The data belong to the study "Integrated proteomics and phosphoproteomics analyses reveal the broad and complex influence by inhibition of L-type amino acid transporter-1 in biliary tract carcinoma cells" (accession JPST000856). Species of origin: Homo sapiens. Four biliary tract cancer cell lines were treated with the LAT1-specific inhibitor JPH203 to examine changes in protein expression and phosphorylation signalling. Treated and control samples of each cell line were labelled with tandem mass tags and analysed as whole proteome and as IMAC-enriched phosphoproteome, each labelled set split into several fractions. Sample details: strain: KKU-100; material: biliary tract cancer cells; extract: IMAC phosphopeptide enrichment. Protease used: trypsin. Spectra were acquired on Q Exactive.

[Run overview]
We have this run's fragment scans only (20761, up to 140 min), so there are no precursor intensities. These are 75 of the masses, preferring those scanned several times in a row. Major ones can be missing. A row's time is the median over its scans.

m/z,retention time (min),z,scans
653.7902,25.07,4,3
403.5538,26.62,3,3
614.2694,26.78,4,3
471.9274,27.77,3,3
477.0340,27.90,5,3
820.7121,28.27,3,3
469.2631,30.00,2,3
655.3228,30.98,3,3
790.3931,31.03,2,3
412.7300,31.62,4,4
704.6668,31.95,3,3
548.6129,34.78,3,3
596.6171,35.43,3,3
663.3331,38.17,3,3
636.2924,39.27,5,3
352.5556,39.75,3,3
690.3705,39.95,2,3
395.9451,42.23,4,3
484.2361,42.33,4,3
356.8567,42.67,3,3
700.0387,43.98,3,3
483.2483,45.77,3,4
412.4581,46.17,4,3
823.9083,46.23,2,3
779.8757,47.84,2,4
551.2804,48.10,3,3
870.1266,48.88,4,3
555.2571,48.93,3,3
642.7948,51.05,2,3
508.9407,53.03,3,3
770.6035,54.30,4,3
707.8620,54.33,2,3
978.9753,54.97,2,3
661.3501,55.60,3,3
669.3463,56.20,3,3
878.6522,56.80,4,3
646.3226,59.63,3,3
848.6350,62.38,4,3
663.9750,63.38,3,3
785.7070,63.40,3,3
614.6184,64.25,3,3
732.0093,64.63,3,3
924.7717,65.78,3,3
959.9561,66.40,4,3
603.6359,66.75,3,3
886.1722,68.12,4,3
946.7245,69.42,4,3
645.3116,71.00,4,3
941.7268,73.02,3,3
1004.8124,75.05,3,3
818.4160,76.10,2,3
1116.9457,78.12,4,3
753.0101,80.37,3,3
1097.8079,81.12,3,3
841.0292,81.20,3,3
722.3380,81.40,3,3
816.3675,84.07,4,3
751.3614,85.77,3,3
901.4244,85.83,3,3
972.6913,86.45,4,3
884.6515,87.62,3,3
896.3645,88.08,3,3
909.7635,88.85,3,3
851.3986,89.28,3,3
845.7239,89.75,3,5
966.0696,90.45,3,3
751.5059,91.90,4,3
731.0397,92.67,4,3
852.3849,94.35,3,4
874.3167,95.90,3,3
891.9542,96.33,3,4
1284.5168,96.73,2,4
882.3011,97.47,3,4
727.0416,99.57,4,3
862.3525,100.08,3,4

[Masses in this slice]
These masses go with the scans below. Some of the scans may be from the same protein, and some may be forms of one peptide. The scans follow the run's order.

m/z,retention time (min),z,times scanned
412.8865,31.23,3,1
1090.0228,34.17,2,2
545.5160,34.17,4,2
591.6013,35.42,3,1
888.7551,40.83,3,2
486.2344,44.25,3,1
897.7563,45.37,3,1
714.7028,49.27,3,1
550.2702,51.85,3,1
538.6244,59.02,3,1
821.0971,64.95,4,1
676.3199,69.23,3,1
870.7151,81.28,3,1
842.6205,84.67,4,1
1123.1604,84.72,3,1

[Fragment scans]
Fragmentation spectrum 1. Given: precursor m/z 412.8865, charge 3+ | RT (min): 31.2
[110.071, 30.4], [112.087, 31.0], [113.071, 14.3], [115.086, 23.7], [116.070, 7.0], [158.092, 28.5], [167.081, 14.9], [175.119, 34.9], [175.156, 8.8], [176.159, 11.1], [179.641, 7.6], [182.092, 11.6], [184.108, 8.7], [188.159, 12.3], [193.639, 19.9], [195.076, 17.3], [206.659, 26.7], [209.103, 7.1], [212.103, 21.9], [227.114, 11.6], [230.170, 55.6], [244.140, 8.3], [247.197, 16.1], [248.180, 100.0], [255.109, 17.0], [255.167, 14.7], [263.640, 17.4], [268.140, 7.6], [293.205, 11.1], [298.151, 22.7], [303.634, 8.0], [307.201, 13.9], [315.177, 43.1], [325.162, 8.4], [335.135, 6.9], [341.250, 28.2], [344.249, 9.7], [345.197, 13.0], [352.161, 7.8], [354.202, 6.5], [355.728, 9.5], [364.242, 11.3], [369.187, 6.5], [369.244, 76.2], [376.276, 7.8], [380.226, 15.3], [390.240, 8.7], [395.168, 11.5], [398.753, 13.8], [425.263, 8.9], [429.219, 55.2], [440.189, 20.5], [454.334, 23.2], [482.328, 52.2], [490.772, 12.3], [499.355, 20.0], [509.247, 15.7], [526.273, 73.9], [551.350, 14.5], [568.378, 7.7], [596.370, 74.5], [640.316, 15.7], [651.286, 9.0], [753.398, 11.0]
Peptide call: [+229.1629]-RLNPNAS[+79.9663]R
P(correct): 95%
Source protein: RNA-binding protein NOB1 (NOB1, Q9ULX3)
Annotation:
- 596.370: b3-NH3
- 526.273: y5-H3PO4
- 230.170: cleaved tag
- 429.219: y4-H3PO4
- 482.328: b2-NH3
- 315.177: y3-H3PO4
- 175.119: y1
- 112.087: Imm-R-NH3
- 158.092: y1-NH3
- 499.355: b2
- 193.639: b1^2
- 263.640: y5-H3PO4^2
- 640.316: y6-H3PO4
- 380.226: parent-H3PO4^3
- 307.201: b3^2
- 753.398: y7-H3PO4
- 355.728: b4^2
- 244.140: y2-H3PO4

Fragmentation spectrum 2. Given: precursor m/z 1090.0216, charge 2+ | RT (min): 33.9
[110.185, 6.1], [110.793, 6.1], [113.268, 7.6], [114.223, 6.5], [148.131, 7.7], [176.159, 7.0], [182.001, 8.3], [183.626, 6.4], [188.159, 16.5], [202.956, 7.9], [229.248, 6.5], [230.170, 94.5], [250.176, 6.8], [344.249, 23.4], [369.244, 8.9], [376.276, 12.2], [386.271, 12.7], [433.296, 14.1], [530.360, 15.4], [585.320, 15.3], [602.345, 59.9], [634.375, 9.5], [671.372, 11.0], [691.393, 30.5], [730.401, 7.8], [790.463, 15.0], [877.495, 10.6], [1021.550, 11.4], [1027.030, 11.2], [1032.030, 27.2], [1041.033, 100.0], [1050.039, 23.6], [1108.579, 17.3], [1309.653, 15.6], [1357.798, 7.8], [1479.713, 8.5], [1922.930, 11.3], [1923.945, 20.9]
Peptide call: [+229.1629]-RTNST[+79.9663]GGSSGSSVGGGSGK[+229.1629] with an M+1 precursor
P(correct): 40%
Also possible: [+229.1629]-RT[+79.9663]N[+0.9840]STGGSSGSSVGGGSGK[+229.1629] - 25%; [+229.1629]-RTNS[+79.9663]TGGSSGSSVGGGSGK[+229.1629] with an M+1 precursor - 10%; [+229.1629]-RTNSTGGS[+79.9663]SGSSVGGGSGK[+229.1629] with an M+1 precursor - 10%
Source protein: ELKS/Rab6-interacting/CAST family member 1 (ERC1, Q8IUD2)
Annotation, taking the likeliest candidate:
- 230.170: cleaved tag
- 691.393: y6
- 1108.579: y11
- 1309.653: y14
- 790.463: y7
- 433.296: y2
- 386.271: b1
- 376.276: y1
- 1021.550: y10
- 671.372: b4-NH3
- 877.495: y8
- 634.375: y5
- 1479.713: y16-H3PO4

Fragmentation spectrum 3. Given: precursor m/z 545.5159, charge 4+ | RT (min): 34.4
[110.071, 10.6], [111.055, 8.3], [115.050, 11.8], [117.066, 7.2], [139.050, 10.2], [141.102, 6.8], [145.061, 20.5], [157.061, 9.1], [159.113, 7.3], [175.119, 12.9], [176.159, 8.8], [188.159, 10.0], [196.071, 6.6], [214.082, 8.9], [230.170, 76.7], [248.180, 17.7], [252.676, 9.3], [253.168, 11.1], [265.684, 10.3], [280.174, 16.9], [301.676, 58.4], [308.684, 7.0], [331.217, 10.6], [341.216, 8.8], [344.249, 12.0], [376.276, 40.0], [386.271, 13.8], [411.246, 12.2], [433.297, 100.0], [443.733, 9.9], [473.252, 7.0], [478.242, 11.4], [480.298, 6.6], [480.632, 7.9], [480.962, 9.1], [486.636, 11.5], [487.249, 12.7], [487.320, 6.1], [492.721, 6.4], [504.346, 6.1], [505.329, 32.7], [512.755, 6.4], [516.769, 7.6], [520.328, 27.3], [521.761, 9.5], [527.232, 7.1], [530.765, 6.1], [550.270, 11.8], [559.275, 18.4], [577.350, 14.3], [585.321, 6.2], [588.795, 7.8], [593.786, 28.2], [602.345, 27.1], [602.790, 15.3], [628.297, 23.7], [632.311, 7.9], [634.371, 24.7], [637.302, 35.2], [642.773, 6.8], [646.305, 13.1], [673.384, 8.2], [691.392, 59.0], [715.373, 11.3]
Peptide call: [+229.1629]-RTN[+0.9840]S[+79.9663]TGGSSGSSVGGGSGK[+229.1629]
P(correct): 90%
Source protein: ELKS/Rab6-interacting/CAST family member 1 (ERC1, Q8IUD2)
Annotation:
- 433.297: y2
- 230.170: cleaved tag
- 691.392: y6
- 301.676: b3^2
- 376.276: y1
- 520.328: y3
- 602.345: b3
- 634.371: y5
- 145.061: internal GS
- 559.275: b10-H3PO4^2
- 280.174: y4-H2O^2
- 602.790: b11-H3PO4^2
- 577.350: y4
- 386.271: b1
- 646.305: b12-H3PO4^2
- 487.249: b8-H3PO4^2
- 115.050: internal GG
- 443.733: b7-H3PO4^2
- 673.384: y6-H2O
- 117.066: internal GS-CO
- 527.232: b8-H2O^2
- 308.684: y5-H2O^2
- 642.773: b11-H2O^2
- 492.721: b7^2
- 585.321: b3-NH3
- 487.320: b2
- 530.765: b9-H3PO4^2

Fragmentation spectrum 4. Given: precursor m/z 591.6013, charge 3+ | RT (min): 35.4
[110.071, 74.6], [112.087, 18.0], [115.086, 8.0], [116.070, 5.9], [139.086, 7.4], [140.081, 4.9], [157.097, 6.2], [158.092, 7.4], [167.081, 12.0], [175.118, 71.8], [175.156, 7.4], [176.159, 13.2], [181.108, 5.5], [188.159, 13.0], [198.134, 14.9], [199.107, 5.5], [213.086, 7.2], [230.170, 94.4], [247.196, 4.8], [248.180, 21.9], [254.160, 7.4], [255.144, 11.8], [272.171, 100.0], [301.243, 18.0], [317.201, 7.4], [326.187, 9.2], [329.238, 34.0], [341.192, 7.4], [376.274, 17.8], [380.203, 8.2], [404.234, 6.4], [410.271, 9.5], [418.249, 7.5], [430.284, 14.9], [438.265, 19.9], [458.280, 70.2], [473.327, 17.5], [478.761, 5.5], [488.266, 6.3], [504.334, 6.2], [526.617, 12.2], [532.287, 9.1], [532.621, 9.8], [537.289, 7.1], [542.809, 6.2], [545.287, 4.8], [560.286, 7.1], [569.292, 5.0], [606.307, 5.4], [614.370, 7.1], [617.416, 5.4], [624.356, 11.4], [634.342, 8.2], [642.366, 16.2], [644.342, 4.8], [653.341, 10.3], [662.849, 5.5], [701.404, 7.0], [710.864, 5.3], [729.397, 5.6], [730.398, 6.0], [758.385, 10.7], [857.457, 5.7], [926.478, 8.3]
Peptide call: [+229.1629]-VEPSSQS[+79.9663]PGRS[+79.9663]PR
P(correct): 99%
Source protein: ELKS/Rab6-interacting/CAST family member 1 (ERC1, Q8IUD2)
Annotation:
- 272.171: y2
- 230.170: cleaved tag
- 175.118: y1
- 458.280: b2
- 329.238: b1
- 301.243: a1
- 112.087: Imm-R-NH3
- 642.366: b4
- 430.284: a2
- 255.144: y2-NH3
- 624.356: b4-H2O
- 326.187: y6-H3PO4^2
- 926.478: b7-H3PO4
- 158.092: y1-NH3
- 254.160: y2-H2O
- 341.192: y3-H3PO4
- 614.370: a4
- 701.404: a5
- 857.457: b6
- 729.397: b5

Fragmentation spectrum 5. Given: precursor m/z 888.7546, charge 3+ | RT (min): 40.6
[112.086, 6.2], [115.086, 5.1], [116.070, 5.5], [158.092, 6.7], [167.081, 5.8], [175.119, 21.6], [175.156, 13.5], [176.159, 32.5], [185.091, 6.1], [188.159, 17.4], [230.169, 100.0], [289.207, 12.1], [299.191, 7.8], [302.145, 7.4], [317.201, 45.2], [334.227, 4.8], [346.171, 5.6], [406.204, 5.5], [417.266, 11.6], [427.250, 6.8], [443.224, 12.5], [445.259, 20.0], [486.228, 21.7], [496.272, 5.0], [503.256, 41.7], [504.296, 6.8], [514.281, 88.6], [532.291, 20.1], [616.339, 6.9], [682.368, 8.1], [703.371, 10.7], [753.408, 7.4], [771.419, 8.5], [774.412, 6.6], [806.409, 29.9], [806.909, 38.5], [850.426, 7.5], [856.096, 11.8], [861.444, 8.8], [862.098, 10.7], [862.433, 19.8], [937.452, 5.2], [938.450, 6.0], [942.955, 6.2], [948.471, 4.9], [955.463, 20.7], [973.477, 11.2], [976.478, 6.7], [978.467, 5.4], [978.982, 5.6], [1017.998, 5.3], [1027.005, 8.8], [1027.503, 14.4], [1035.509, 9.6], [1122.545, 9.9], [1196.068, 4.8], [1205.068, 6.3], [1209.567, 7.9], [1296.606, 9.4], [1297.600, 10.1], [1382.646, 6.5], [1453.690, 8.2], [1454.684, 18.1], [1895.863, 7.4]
Peptide call: no peptide assigned

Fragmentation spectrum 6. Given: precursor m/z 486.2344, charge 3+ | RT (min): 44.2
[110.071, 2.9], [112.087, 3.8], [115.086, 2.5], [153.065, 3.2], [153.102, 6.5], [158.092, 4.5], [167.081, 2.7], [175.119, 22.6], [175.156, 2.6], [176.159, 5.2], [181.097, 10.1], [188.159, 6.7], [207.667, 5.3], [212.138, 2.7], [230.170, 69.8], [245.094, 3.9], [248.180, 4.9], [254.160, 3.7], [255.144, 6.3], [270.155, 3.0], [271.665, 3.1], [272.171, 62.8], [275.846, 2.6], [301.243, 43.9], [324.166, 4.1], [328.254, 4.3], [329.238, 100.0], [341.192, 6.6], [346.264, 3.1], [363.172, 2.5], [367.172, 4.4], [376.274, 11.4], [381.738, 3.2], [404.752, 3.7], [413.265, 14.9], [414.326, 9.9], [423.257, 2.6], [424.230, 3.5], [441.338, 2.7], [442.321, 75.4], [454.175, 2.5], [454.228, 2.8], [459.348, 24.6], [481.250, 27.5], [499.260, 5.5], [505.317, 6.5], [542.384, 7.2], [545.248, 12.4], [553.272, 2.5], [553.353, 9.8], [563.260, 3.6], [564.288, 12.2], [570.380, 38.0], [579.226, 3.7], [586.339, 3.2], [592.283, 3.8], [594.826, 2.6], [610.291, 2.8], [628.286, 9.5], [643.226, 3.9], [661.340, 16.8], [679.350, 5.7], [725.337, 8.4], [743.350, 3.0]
Peptide call: [+229.1629]-VIQPM[+15.9949]GM[+15.9949]S[+79.9663]PR
P(correct): 99%
Source protein: Chaperone Ric-8A (RIC8A, Q9NPQ8)
Annotation:
- 329.238: b1
- 442.321: b2
- 230.170: cleaved tag
- 272.171: y2
- 301.243: a1
- 570.380: b3
- 175.119: y1
- 545.248: y5-H3PO4
- 414.326: a2
- 553.353: b3-NH3
- 542.384: a3
- 341.192: y3-H3PO4
- 255.144: y2-NH3
- 158.092: y1-NH3
- 245.094: internal PM[+15.9949]
- 643.226: y5
- 112.087: Imm-R-NH3
- 254.160: y2-H2O
- 579.226: y5-CH4SO

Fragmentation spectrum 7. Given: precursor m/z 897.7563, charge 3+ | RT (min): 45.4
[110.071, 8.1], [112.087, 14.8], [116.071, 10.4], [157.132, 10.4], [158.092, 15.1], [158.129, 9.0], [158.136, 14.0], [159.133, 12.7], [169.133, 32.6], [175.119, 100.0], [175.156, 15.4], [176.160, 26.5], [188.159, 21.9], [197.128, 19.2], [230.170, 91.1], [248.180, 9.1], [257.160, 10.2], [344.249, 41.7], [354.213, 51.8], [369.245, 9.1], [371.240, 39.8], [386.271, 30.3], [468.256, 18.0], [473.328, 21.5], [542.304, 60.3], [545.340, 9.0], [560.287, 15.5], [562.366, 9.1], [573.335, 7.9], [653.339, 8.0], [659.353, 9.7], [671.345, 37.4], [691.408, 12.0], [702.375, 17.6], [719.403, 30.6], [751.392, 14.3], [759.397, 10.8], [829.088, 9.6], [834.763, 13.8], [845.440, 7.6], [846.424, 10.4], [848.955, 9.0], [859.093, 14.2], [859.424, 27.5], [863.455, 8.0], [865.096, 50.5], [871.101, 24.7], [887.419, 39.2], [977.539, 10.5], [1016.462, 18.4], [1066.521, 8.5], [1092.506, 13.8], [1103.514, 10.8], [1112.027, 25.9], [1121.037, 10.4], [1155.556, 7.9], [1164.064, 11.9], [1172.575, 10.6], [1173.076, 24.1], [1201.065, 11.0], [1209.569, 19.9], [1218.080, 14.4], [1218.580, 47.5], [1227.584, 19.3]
Peptide call: [+229.1629]-RGFEGSC[+57.0215]S[+79.9663]QK[+229.1629]ESEEGNPVR
P(correct): 98%
Source protein: 17S U2 SnRNP complex component HTATSF1 (HTATSF1, O43719)
Annotation:
- 175.119: y1
- 230.170: cleaved tag
- 542.304: y5
- 354.213: y3-NH3
- 865.096: parent-H3PO4^3
- 371.240: y3
- 887.419: y8
- 671.345: y6
- 169.133: internal PV-CO
- 719.403: b4
- 386.271: b1
- 1112.027: b16-H3PO4^2
- 197.128: internal PV
- 1016.462: y9
- 468.256: y4-NH3
- 702.375: b4-NH3
- 158.092: y1-NH3
- 112.087: Imm-R-NH3
- 751.392: y11^2
- 1092.506: b8-H3PO4
- 691.408: a4
- 759.397: b5-NH3
- 846.424: b6-NH3
- 257.160: y2-NH3
- 562.366: a3
- 653.339: y6-H2O
- 863.455: b6
- 573.335: b3-NH3
- 845.440: b6-H2O

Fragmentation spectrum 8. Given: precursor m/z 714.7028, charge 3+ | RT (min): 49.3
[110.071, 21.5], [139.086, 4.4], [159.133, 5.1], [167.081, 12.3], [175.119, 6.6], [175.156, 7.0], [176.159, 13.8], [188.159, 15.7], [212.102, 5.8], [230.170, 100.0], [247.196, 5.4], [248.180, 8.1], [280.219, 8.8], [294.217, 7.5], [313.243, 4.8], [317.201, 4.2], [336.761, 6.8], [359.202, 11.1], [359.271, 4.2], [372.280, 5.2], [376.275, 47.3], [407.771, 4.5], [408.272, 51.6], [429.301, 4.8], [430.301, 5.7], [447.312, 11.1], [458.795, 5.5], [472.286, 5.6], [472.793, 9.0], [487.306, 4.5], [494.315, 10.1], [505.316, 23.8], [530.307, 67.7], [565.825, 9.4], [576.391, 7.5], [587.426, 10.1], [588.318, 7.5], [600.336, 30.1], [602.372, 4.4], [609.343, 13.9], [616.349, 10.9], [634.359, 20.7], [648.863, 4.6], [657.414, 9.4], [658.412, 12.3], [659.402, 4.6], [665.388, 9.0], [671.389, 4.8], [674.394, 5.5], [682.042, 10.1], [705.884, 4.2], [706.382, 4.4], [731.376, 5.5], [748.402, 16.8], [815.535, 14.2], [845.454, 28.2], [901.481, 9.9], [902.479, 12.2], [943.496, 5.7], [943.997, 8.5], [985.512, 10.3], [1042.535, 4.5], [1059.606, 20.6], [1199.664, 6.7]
Peptide call: [+229.1629]-K[+229.1629]LDEDAS[+79.9663]PNEEK[+229.1629]
P(correct): 99%
Source protein: Kinesin light chain 2 (KLC2, Q9H0B6)
Annotation:
- 230.170: cleaved tag
- 530.307: b5^2
- 408.272: b3^2
- 376.275: y1
- 600.336: b7-H3PO4^2
- 845.454: y5
- 505.316: y2
- 634.359: y3
- 1059.606: b5
- 748.402: y4
- 815.535: b3
- 616.349: y3-H2O
- 985.512: y7-H3PO4
- 682.042: parent-H3PO4^3
- 587.426: b1
- 565.825: b6^2
- 472.793: b4^2
- 294.217: b1^2
- 1199.664: b7-H3PO4
- 212.102: internal PN
- 731.376: y4-NH3
- 648.863: b8-H3PO4^2
- 487.306: y2-H2O
- 706.382: b9-H3PO4^2 13C
- 705.884: b9-H3PO4^2

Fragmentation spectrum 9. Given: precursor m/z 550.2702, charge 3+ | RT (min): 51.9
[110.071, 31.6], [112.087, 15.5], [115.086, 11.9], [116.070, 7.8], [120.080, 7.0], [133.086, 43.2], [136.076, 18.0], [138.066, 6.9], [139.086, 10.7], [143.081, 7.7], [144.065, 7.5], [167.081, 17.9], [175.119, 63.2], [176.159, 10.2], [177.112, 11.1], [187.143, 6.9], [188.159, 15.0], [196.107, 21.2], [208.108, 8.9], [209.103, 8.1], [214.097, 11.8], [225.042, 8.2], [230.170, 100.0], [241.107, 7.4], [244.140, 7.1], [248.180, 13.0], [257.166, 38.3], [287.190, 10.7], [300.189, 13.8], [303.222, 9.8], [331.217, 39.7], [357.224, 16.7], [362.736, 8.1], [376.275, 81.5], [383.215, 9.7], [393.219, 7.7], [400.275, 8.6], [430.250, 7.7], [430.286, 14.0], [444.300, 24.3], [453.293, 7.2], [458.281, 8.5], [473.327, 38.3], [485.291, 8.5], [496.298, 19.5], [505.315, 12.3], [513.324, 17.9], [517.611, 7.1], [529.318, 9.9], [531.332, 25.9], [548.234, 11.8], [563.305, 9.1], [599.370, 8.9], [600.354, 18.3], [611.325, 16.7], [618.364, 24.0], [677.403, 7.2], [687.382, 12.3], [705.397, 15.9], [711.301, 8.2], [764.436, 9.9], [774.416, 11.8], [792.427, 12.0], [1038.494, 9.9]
Peptide call: [+229.1629]-TLSSSSMDLS[+79.9663]RR
P(correct): 98%
Source protein: Kinesin light chain 2 (KLC2, Q9H0B6)
Annotation:
- 230.170: cleaved tag
- 175.119: y1
- 331.217: b1
- 257.166: y4-H3PO4^2
- 531.332: b3
- 444.300: b2
- 618.364: b4
- 600.354: b4-H2O
- 513.324: b3-H2O
- 705.397: b5
- 112.087: Imm-R-NH3
- 687.382: b5-H2O
- 792.427: b6
- 774.416: b6-H2O
- 1038.494: b8
- 764.436: a6
- 303.222: a1
- 677.403: a5
- 517.611: parent-H3PO4^3

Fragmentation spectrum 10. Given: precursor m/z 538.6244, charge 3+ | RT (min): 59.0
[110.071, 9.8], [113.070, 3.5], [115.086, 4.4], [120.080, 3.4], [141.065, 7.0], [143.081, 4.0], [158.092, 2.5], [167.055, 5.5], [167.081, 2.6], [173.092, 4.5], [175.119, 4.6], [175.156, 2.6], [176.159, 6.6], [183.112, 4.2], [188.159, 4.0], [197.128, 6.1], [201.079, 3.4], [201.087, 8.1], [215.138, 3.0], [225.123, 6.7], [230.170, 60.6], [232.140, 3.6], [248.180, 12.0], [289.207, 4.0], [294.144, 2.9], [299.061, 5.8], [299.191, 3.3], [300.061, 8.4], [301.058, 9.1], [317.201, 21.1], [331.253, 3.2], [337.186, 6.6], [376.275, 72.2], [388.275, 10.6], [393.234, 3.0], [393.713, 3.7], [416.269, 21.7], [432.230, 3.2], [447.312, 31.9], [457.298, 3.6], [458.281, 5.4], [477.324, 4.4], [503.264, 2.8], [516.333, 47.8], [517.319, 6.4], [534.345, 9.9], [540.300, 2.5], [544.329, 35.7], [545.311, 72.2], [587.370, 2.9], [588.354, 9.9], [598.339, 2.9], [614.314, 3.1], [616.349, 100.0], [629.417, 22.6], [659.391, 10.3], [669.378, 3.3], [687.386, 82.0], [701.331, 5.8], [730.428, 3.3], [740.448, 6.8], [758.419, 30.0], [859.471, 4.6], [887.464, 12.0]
Peptide call: [+229.1629]-SVEAAAELS[+79.9663]AK[+229.1629]
P(correct): 99%
Source protein: Parathymosin (PTMS, P20962)
Annotation:
- 616.349: b4
- 687.386: b5
- 376.275: y1
- 545.311: b3
- 230.170: cleaved tag
- 516.333: y3-H3PO4
- 447.312: y2
- 758.419: b6
- 629.417: y4-H3PO4
- 416.269: b2
- 317.201: b1
- 887.464: b7
- 388.275: a2
- 659.391: a5
- 588.354: a4
- 201.087: internal EA
- 517.319: a3
- 859.471: a7
- 173.092: internal EA-CO
- 115.086: internal AA-CO
- 143.081: internal AA
- 289.207: a1
- 730.428: a6
- 669.378: b5-H2O
- 614.314: y3
- 598.339: b4-H2O

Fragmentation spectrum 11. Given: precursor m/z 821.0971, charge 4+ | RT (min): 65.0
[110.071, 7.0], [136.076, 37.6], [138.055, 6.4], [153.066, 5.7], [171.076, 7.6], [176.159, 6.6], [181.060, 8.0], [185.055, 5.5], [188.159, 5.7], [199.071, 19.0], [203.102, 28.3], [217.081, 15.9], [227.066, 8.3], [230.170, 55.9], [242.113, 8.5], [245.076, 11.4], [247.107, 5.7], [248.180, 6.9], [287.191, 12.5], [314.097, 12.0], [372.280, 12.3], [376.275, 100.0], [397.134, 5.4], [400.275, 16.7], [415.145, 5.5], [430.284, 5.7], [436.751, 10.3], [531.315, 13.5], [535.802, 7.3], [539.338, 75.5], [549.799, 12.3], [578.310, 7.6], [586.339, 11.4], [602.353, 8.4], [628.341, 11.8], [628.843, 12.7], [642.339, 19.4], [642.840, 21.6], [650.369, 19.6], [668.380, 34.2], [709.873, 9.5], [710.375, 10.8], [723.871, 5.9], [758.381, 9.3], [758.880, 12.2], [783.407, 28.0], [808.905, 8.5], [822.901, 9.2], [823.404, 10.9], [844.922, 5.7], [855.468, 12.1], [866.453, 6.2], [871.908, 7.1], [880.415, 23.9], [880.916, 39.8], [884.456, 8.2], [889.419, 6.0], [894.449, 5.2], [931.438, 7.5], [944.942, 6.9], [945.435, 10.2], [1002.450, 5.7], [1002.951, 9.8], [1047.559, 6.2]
Peptide call: [+229.1629]-GLMAGGRPEGQYS[+79.9663]EDEDT[+79.9663]DTDEYK[+229.1629]
P(correct): 70%
Also possible: [+229.1629]-GLMAGGRPEGQYS[+79.9663]EDEDTDT[+79.9663]DEYK[+229.1629] - 25%
Same sequence; the site is what is uncertain.
Source protein: Chaperone Ric-8A (RIC8A, Q9NPQ8)
Annotation, taking the likeliest candidate:
- 376.275: y1
- 539.338: y2
- 230.170: cleaved tag
- 880.916: b15-H3PO4^2 13C
- 136.076: Imm-Y
- 668.380: y3
- 783.407: y4
- 880.415: b15-H3PO4^2
- 642.840: b11^2 13C
- 650.369: y3-H2O
- 642.339: b11^2
- 199.071: internal DT-H2O
- 400.275: b2
- 217.081: internal DT
- 531.315: b3
- 287.191: b1
- 372.280: a2
- 549.799: b9^2
- 758.880: b13-H3PO4^2 13C
- 855.468: b7-NH3
- 245.076: internal ED
- 823.404: b14-H3PO4^2 13C
- 436.751: b7^2
- 945.435: b16-H3PO4^2 13C
- 1002.951: b17-H3PO4^2 13C
- 758.381: b13-H3PO4^2
- 822.901: b14-H3PO4^2
- 602.353: b4
- 227.066: internal ED-H2O
- 884.456: y5
- 578.310: b10^2
- 944.942: b16-H3PO4^2
- 723.871: b12^2
- 1002.450: b17-H3PO4^2

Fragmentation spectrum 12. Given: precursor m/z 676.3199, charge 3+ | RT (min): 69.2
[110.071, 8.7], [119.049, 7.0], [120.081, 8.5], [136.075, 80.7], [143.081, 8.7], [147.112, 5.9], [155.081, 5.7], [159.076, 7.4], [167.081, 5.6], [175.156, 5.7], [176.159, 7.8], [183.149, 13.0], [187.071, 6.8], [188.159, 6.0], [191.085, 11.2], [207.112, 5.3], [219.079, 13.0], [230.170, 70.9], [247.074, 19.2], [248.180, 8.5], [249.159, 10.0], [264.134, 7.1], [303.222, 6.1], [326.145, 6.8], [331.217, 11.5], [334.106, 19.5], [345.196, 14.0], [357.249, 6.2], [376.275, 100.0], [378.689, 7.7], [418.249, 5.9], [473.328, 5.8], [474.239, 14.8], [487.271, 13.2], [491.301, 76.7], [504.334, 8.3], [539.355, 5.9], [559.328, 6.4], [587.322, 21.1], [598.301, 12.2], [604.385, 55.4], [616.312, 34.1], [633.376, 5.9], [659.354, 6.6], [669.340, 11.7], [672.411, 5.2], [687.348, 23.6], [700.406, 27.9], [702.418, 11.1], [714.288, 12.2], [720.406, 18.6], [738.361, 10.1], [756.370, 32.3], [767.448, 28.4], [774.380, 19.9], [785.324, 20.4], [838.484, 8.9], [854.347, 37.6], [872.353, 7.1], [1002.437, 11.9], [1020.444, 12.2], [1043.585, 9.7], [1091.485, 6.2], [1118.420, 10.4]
Peptide call: [+229.1629]-TSS[+79.9663]EASMDAAYLDK[+229.1629]
P(correct): 90%
Also possible: [+229.1629]-TS[+79.9663]SEASMDAAYLDK[+229.1629] - 5%
Same sequence; the site is what is uncertain.
Source protein: ORC ubiquitin ligase 1 (OBI1, Q5W0B1)
Annotation, taking the likeliest candidate:
- 376.275: y1
- 136.075: Imm-Y
- 491.301: y2
- 230.170: cleaved tag
- 604.385: y3
- 854.347: b6-H2O
- 616.312: b4-H3PO4
- 756.370: y12-H3PO4^2
- 767.448: y4
- 687.348: b5-H3PO4
- 785.324: b5
- 774.380: b6-H3PO4
- 334.106: internal SMD
- 247.074: internal MD
- 487.271: b3-H3PO4
- 219.079: internal SM
- 1020.444: b8-H3PO4
- 714.288: b4
- 331.217: b1
- 191.085: internal SM-CO
- 1118.420: b8
- 838.484: y5
- 143.081: internal AA
- 159.076: internal AS
- 872.353: b6
- 187.071: internal DA
- 1091.485: b9-H3PO4
- 303.222: a1
- 418.249: b2

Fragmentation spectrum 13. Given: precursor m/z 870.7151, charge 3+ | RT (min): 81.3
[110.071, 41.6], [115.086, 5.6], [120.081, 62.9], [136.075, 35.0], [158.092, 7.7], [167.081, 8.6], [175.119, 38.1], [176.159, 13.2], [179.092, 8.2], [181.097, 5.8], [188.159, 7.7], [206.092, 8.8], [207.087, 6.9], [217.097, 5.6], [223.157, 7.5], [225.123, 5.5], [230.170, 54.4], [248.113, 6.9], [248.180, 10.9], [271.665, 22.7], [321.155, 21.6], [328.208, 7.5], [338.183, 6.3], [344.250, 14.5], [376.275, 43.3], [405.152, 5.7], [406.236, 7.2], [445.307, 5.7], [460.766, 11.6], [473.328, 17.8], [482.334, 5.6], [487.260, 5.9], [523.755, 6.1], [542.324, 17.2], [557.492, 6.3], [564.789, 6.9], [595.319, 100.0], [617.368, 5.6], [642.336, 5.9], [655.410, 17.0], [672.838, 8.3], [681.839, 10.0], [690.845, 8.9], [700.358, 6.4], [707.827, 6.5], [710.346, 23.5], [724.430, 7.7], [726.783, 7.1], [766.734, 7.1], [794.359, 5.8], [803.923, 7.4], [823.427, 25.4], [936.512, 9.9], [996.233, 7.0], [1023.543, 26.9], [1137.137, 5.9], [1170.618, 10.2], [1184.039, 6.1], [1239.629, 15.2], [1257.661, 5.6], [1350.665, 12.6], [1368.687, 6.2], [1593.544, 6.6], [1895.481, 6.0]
Peptide call: no confident match

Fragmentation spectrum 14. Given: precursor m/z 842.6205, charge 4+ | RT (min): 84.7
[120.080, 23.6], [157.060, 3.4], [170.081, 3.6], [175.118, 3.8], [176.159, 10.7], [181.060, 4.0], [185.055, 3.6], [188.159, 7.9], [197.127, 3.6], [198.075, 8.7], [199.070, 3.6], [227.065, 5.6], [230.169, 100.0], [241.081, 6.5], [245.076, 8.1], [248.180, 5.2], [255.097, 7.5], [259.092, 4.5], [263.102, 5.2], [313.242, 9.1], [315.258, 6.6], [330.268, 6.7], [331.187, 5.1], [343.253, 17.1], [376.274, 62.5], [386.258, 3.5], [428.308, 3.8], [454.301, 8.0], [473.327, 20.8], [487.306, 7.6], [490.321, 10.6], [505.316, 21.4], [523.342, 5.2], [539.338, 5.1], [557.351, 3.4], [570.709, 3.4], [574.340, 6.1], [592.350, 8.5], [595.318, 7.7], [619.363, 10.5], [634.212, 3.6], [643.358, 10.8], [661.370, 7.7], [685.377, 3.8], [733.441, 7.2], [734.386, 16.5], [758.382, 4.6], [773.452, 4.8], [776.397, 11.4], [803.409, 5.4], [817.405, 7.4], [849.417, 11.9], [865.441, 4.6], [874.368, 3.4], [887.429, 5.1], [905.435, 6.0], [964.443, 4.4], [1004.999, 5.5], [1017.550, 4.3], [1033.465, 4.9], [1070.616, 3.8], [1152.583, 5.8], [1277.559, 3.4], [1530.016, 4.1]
Peptide call: [+229.1629]-LFEDDDS[+79.9663]NEK[+229.1629]LFDEEEDS[+79.9663]SEK[+229.1629]
P(correct): 60%
Also possible: [+229.1629]-LFEDDDS[+79.9663]NEK[+229.1629]LFDEEEDSS[+79.9663]EK[+229.1629] - 35%
Same sequence; the site is what is uncertain.
Source protein: 17S U2 SnRNP complex component HTATSF1 (HTATSF1, O43719)
Annotation, taking the likeliest candidate:
- 230.169: cleaved tag
- 376.274: y1
- 120.080: Imm-F
- 505.316: y2
- 343.253: b1
- 734.386: b4
- 849.417: b5
- 776.397: y5-H3PO4
- 490.321: b2
- 619.363: b3
- 592.350: y3
- 245.076: internal ED
- 661.370: y4-H3PO4
- 487.306: y2-H2O
- 817.405: b10-H3PO4^2
- 733.441: internal K[+229.1629]LFD
- 315.258: a1
- 241.081: internal EE-H2O
- 574.340: y3-H2O
- 905.435: y6-H3PO4
- 227.065: internal ED-H2O
- 1004.999: b13-H3PO4^2
- 263.102: internal FD
- 331.187: y4-H3PO4^2
- 1033.465: b7-H3PO4
- 259.092: internal EE
- 964.443: b6
- 874.368: y5

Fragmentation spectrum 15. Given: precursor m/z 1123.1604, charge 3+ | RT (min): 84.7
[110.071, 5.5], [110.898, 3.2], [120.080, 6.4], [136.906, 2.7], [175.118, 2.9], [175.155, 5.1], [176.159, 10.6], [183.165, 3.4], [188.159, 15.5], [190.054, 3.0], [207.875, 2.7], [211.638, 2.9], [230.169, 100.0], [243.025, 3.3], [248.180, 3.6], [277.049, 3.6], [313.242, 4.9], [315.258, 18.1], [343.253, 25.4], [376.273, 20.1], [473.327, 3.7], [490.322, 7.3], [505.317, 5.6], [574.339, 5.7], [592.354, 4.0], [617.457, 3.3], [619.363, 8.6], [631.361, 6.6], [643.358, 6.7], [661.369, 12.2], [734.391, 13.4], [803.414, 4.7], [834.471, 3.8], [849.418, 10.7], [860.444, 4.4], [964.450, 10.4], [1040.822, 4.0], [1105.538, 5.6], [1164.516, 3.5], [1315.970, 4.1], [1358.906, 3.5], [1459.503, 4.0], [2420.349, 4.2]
Peptide call: [+229.1629]-LFEDDDS[+79.9663]NEK[+229.1629]LFDEEEDS[+79.9663]SEK[+229.1629]
P(correct): 60%
Also possible: [+229.1629]-LFEDDDS[+79.9663]NEK[+229.1629]LFDEEEDSS[+79.9663]EK[+229.1629] - 35%
Same sequence; the site is what is uncertain.
Source protein: 17S U2 SnRNP complex component HTATSF1 (HTATSF1, O43719)
Annotation, taking the likeliest candidate:
- 230.169: cleaved tag
- 343.253: b1
- 376.273: y1
- 315.258: a1
- 734.391: b4
- 661.369: y4-H3PO4
- 849.418: b5
- 964.450: b6
- 619.363: b3
- 490.322: b2
- 120.080: Imm-F
- 574.339: y3-H2O
- 505.317: y2
- 592.354: y3

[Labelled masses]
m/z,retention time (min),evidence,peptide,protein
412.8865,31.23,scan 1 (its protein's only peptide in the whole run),[+229.1629]-RLNPNAS[+79.9663]R,NOB1 (rests on one peptide)
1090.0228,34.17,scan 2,[+229.1629]-RTNST[+79.9663]GGSSGSSVGGGSGK[+229.1629] with an M+1 precursor (modification uncertain),ERC1
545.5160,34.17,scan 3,[+229.1629]-RTN[+0.9840]S[+79.9663]TGGSSGSSVGGGSGK[+229.1629],ERC1
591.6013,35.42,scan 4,[+229.1629]-VEPSSQS[+79.9663]PGRS[+79.9663]PR,ERC1
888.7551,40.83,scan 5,unlabelled,-
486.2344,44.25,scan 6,[+229.1629]-VIQPM[+15.9949]GM[+15.9949]S[+79.9663]PR,RIC8A
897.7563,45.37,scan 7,[+229.1629]-RGFEGSC[+57.0215]S[+79.9663]QK[+229.1629]ESEEGNPVR,HTATSF1
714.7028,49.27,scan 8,[+229.1629]-K[+229.1629]LDEDAS[+79.9663]PNEEK[+229.1629],KLC2
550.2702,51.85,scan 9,[+229.1629]-TLSSSSMDLS[+79.9663]RR,KLC2
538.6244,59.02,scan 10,[+229.1629]-SVEAAAELS[+79.9663]AK[+229.1629],PTMS
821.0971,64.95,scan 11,[+229.1629]-GLMAGGRPEGQYS[+79.9663]EDEDT[+79.9663]DTDEYK[+229.1629] (site uncertain),RIC8A
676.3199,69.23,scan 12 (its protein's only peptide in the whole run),[+229.1629]-TSS[+79.9663]EASMDAAYLDK[+229.1629] (site uncertain),OBI1 (rests on one peptide)
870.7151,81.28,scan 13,unlabelled,-
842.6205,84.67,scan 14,[+229.1629]-LFEDDDS[+79.9663]NEK[+229.1629]LFDEEEDS[+79.9663]SEK[+229.1629] (site uncertain),HTATSF1
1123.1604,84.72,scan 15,[+229.1629]-LFEDDDS[+79.9663]NEK[+229.1629]LFDEEEDS[+79.9663]SEK[+229.1629] (site uncertain),HTATSF1

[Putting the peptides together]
- Scans 2, 3 and 4: 2 peptides of ELKS/Rab6-interacting/CAST family member 1 (ERC1, Q8IUD2). These scans cover residues 11-23 and 34-52 of its 1116 residues.
- Scans 6 and 11: 2 peptides of Chaperone Ric-8A (RIC8A, Q9NPQ8). These scans cover residues 424-447 and 495-504 of its 531 residues.
- Scans 7, 14 and 15: 2 peptides of 17S U2 SnRNP complex component HTATSF1 (HTATSF1, O43719). These scans cover residues 474-492 and 696-716 of its 755 residues.
- Scans 8 and 9: 2 peptides of Kinesin light chain 2 (KLC2, Q9H0B6). These scans cover residues 145-156 and 606-617 of its 622 residues.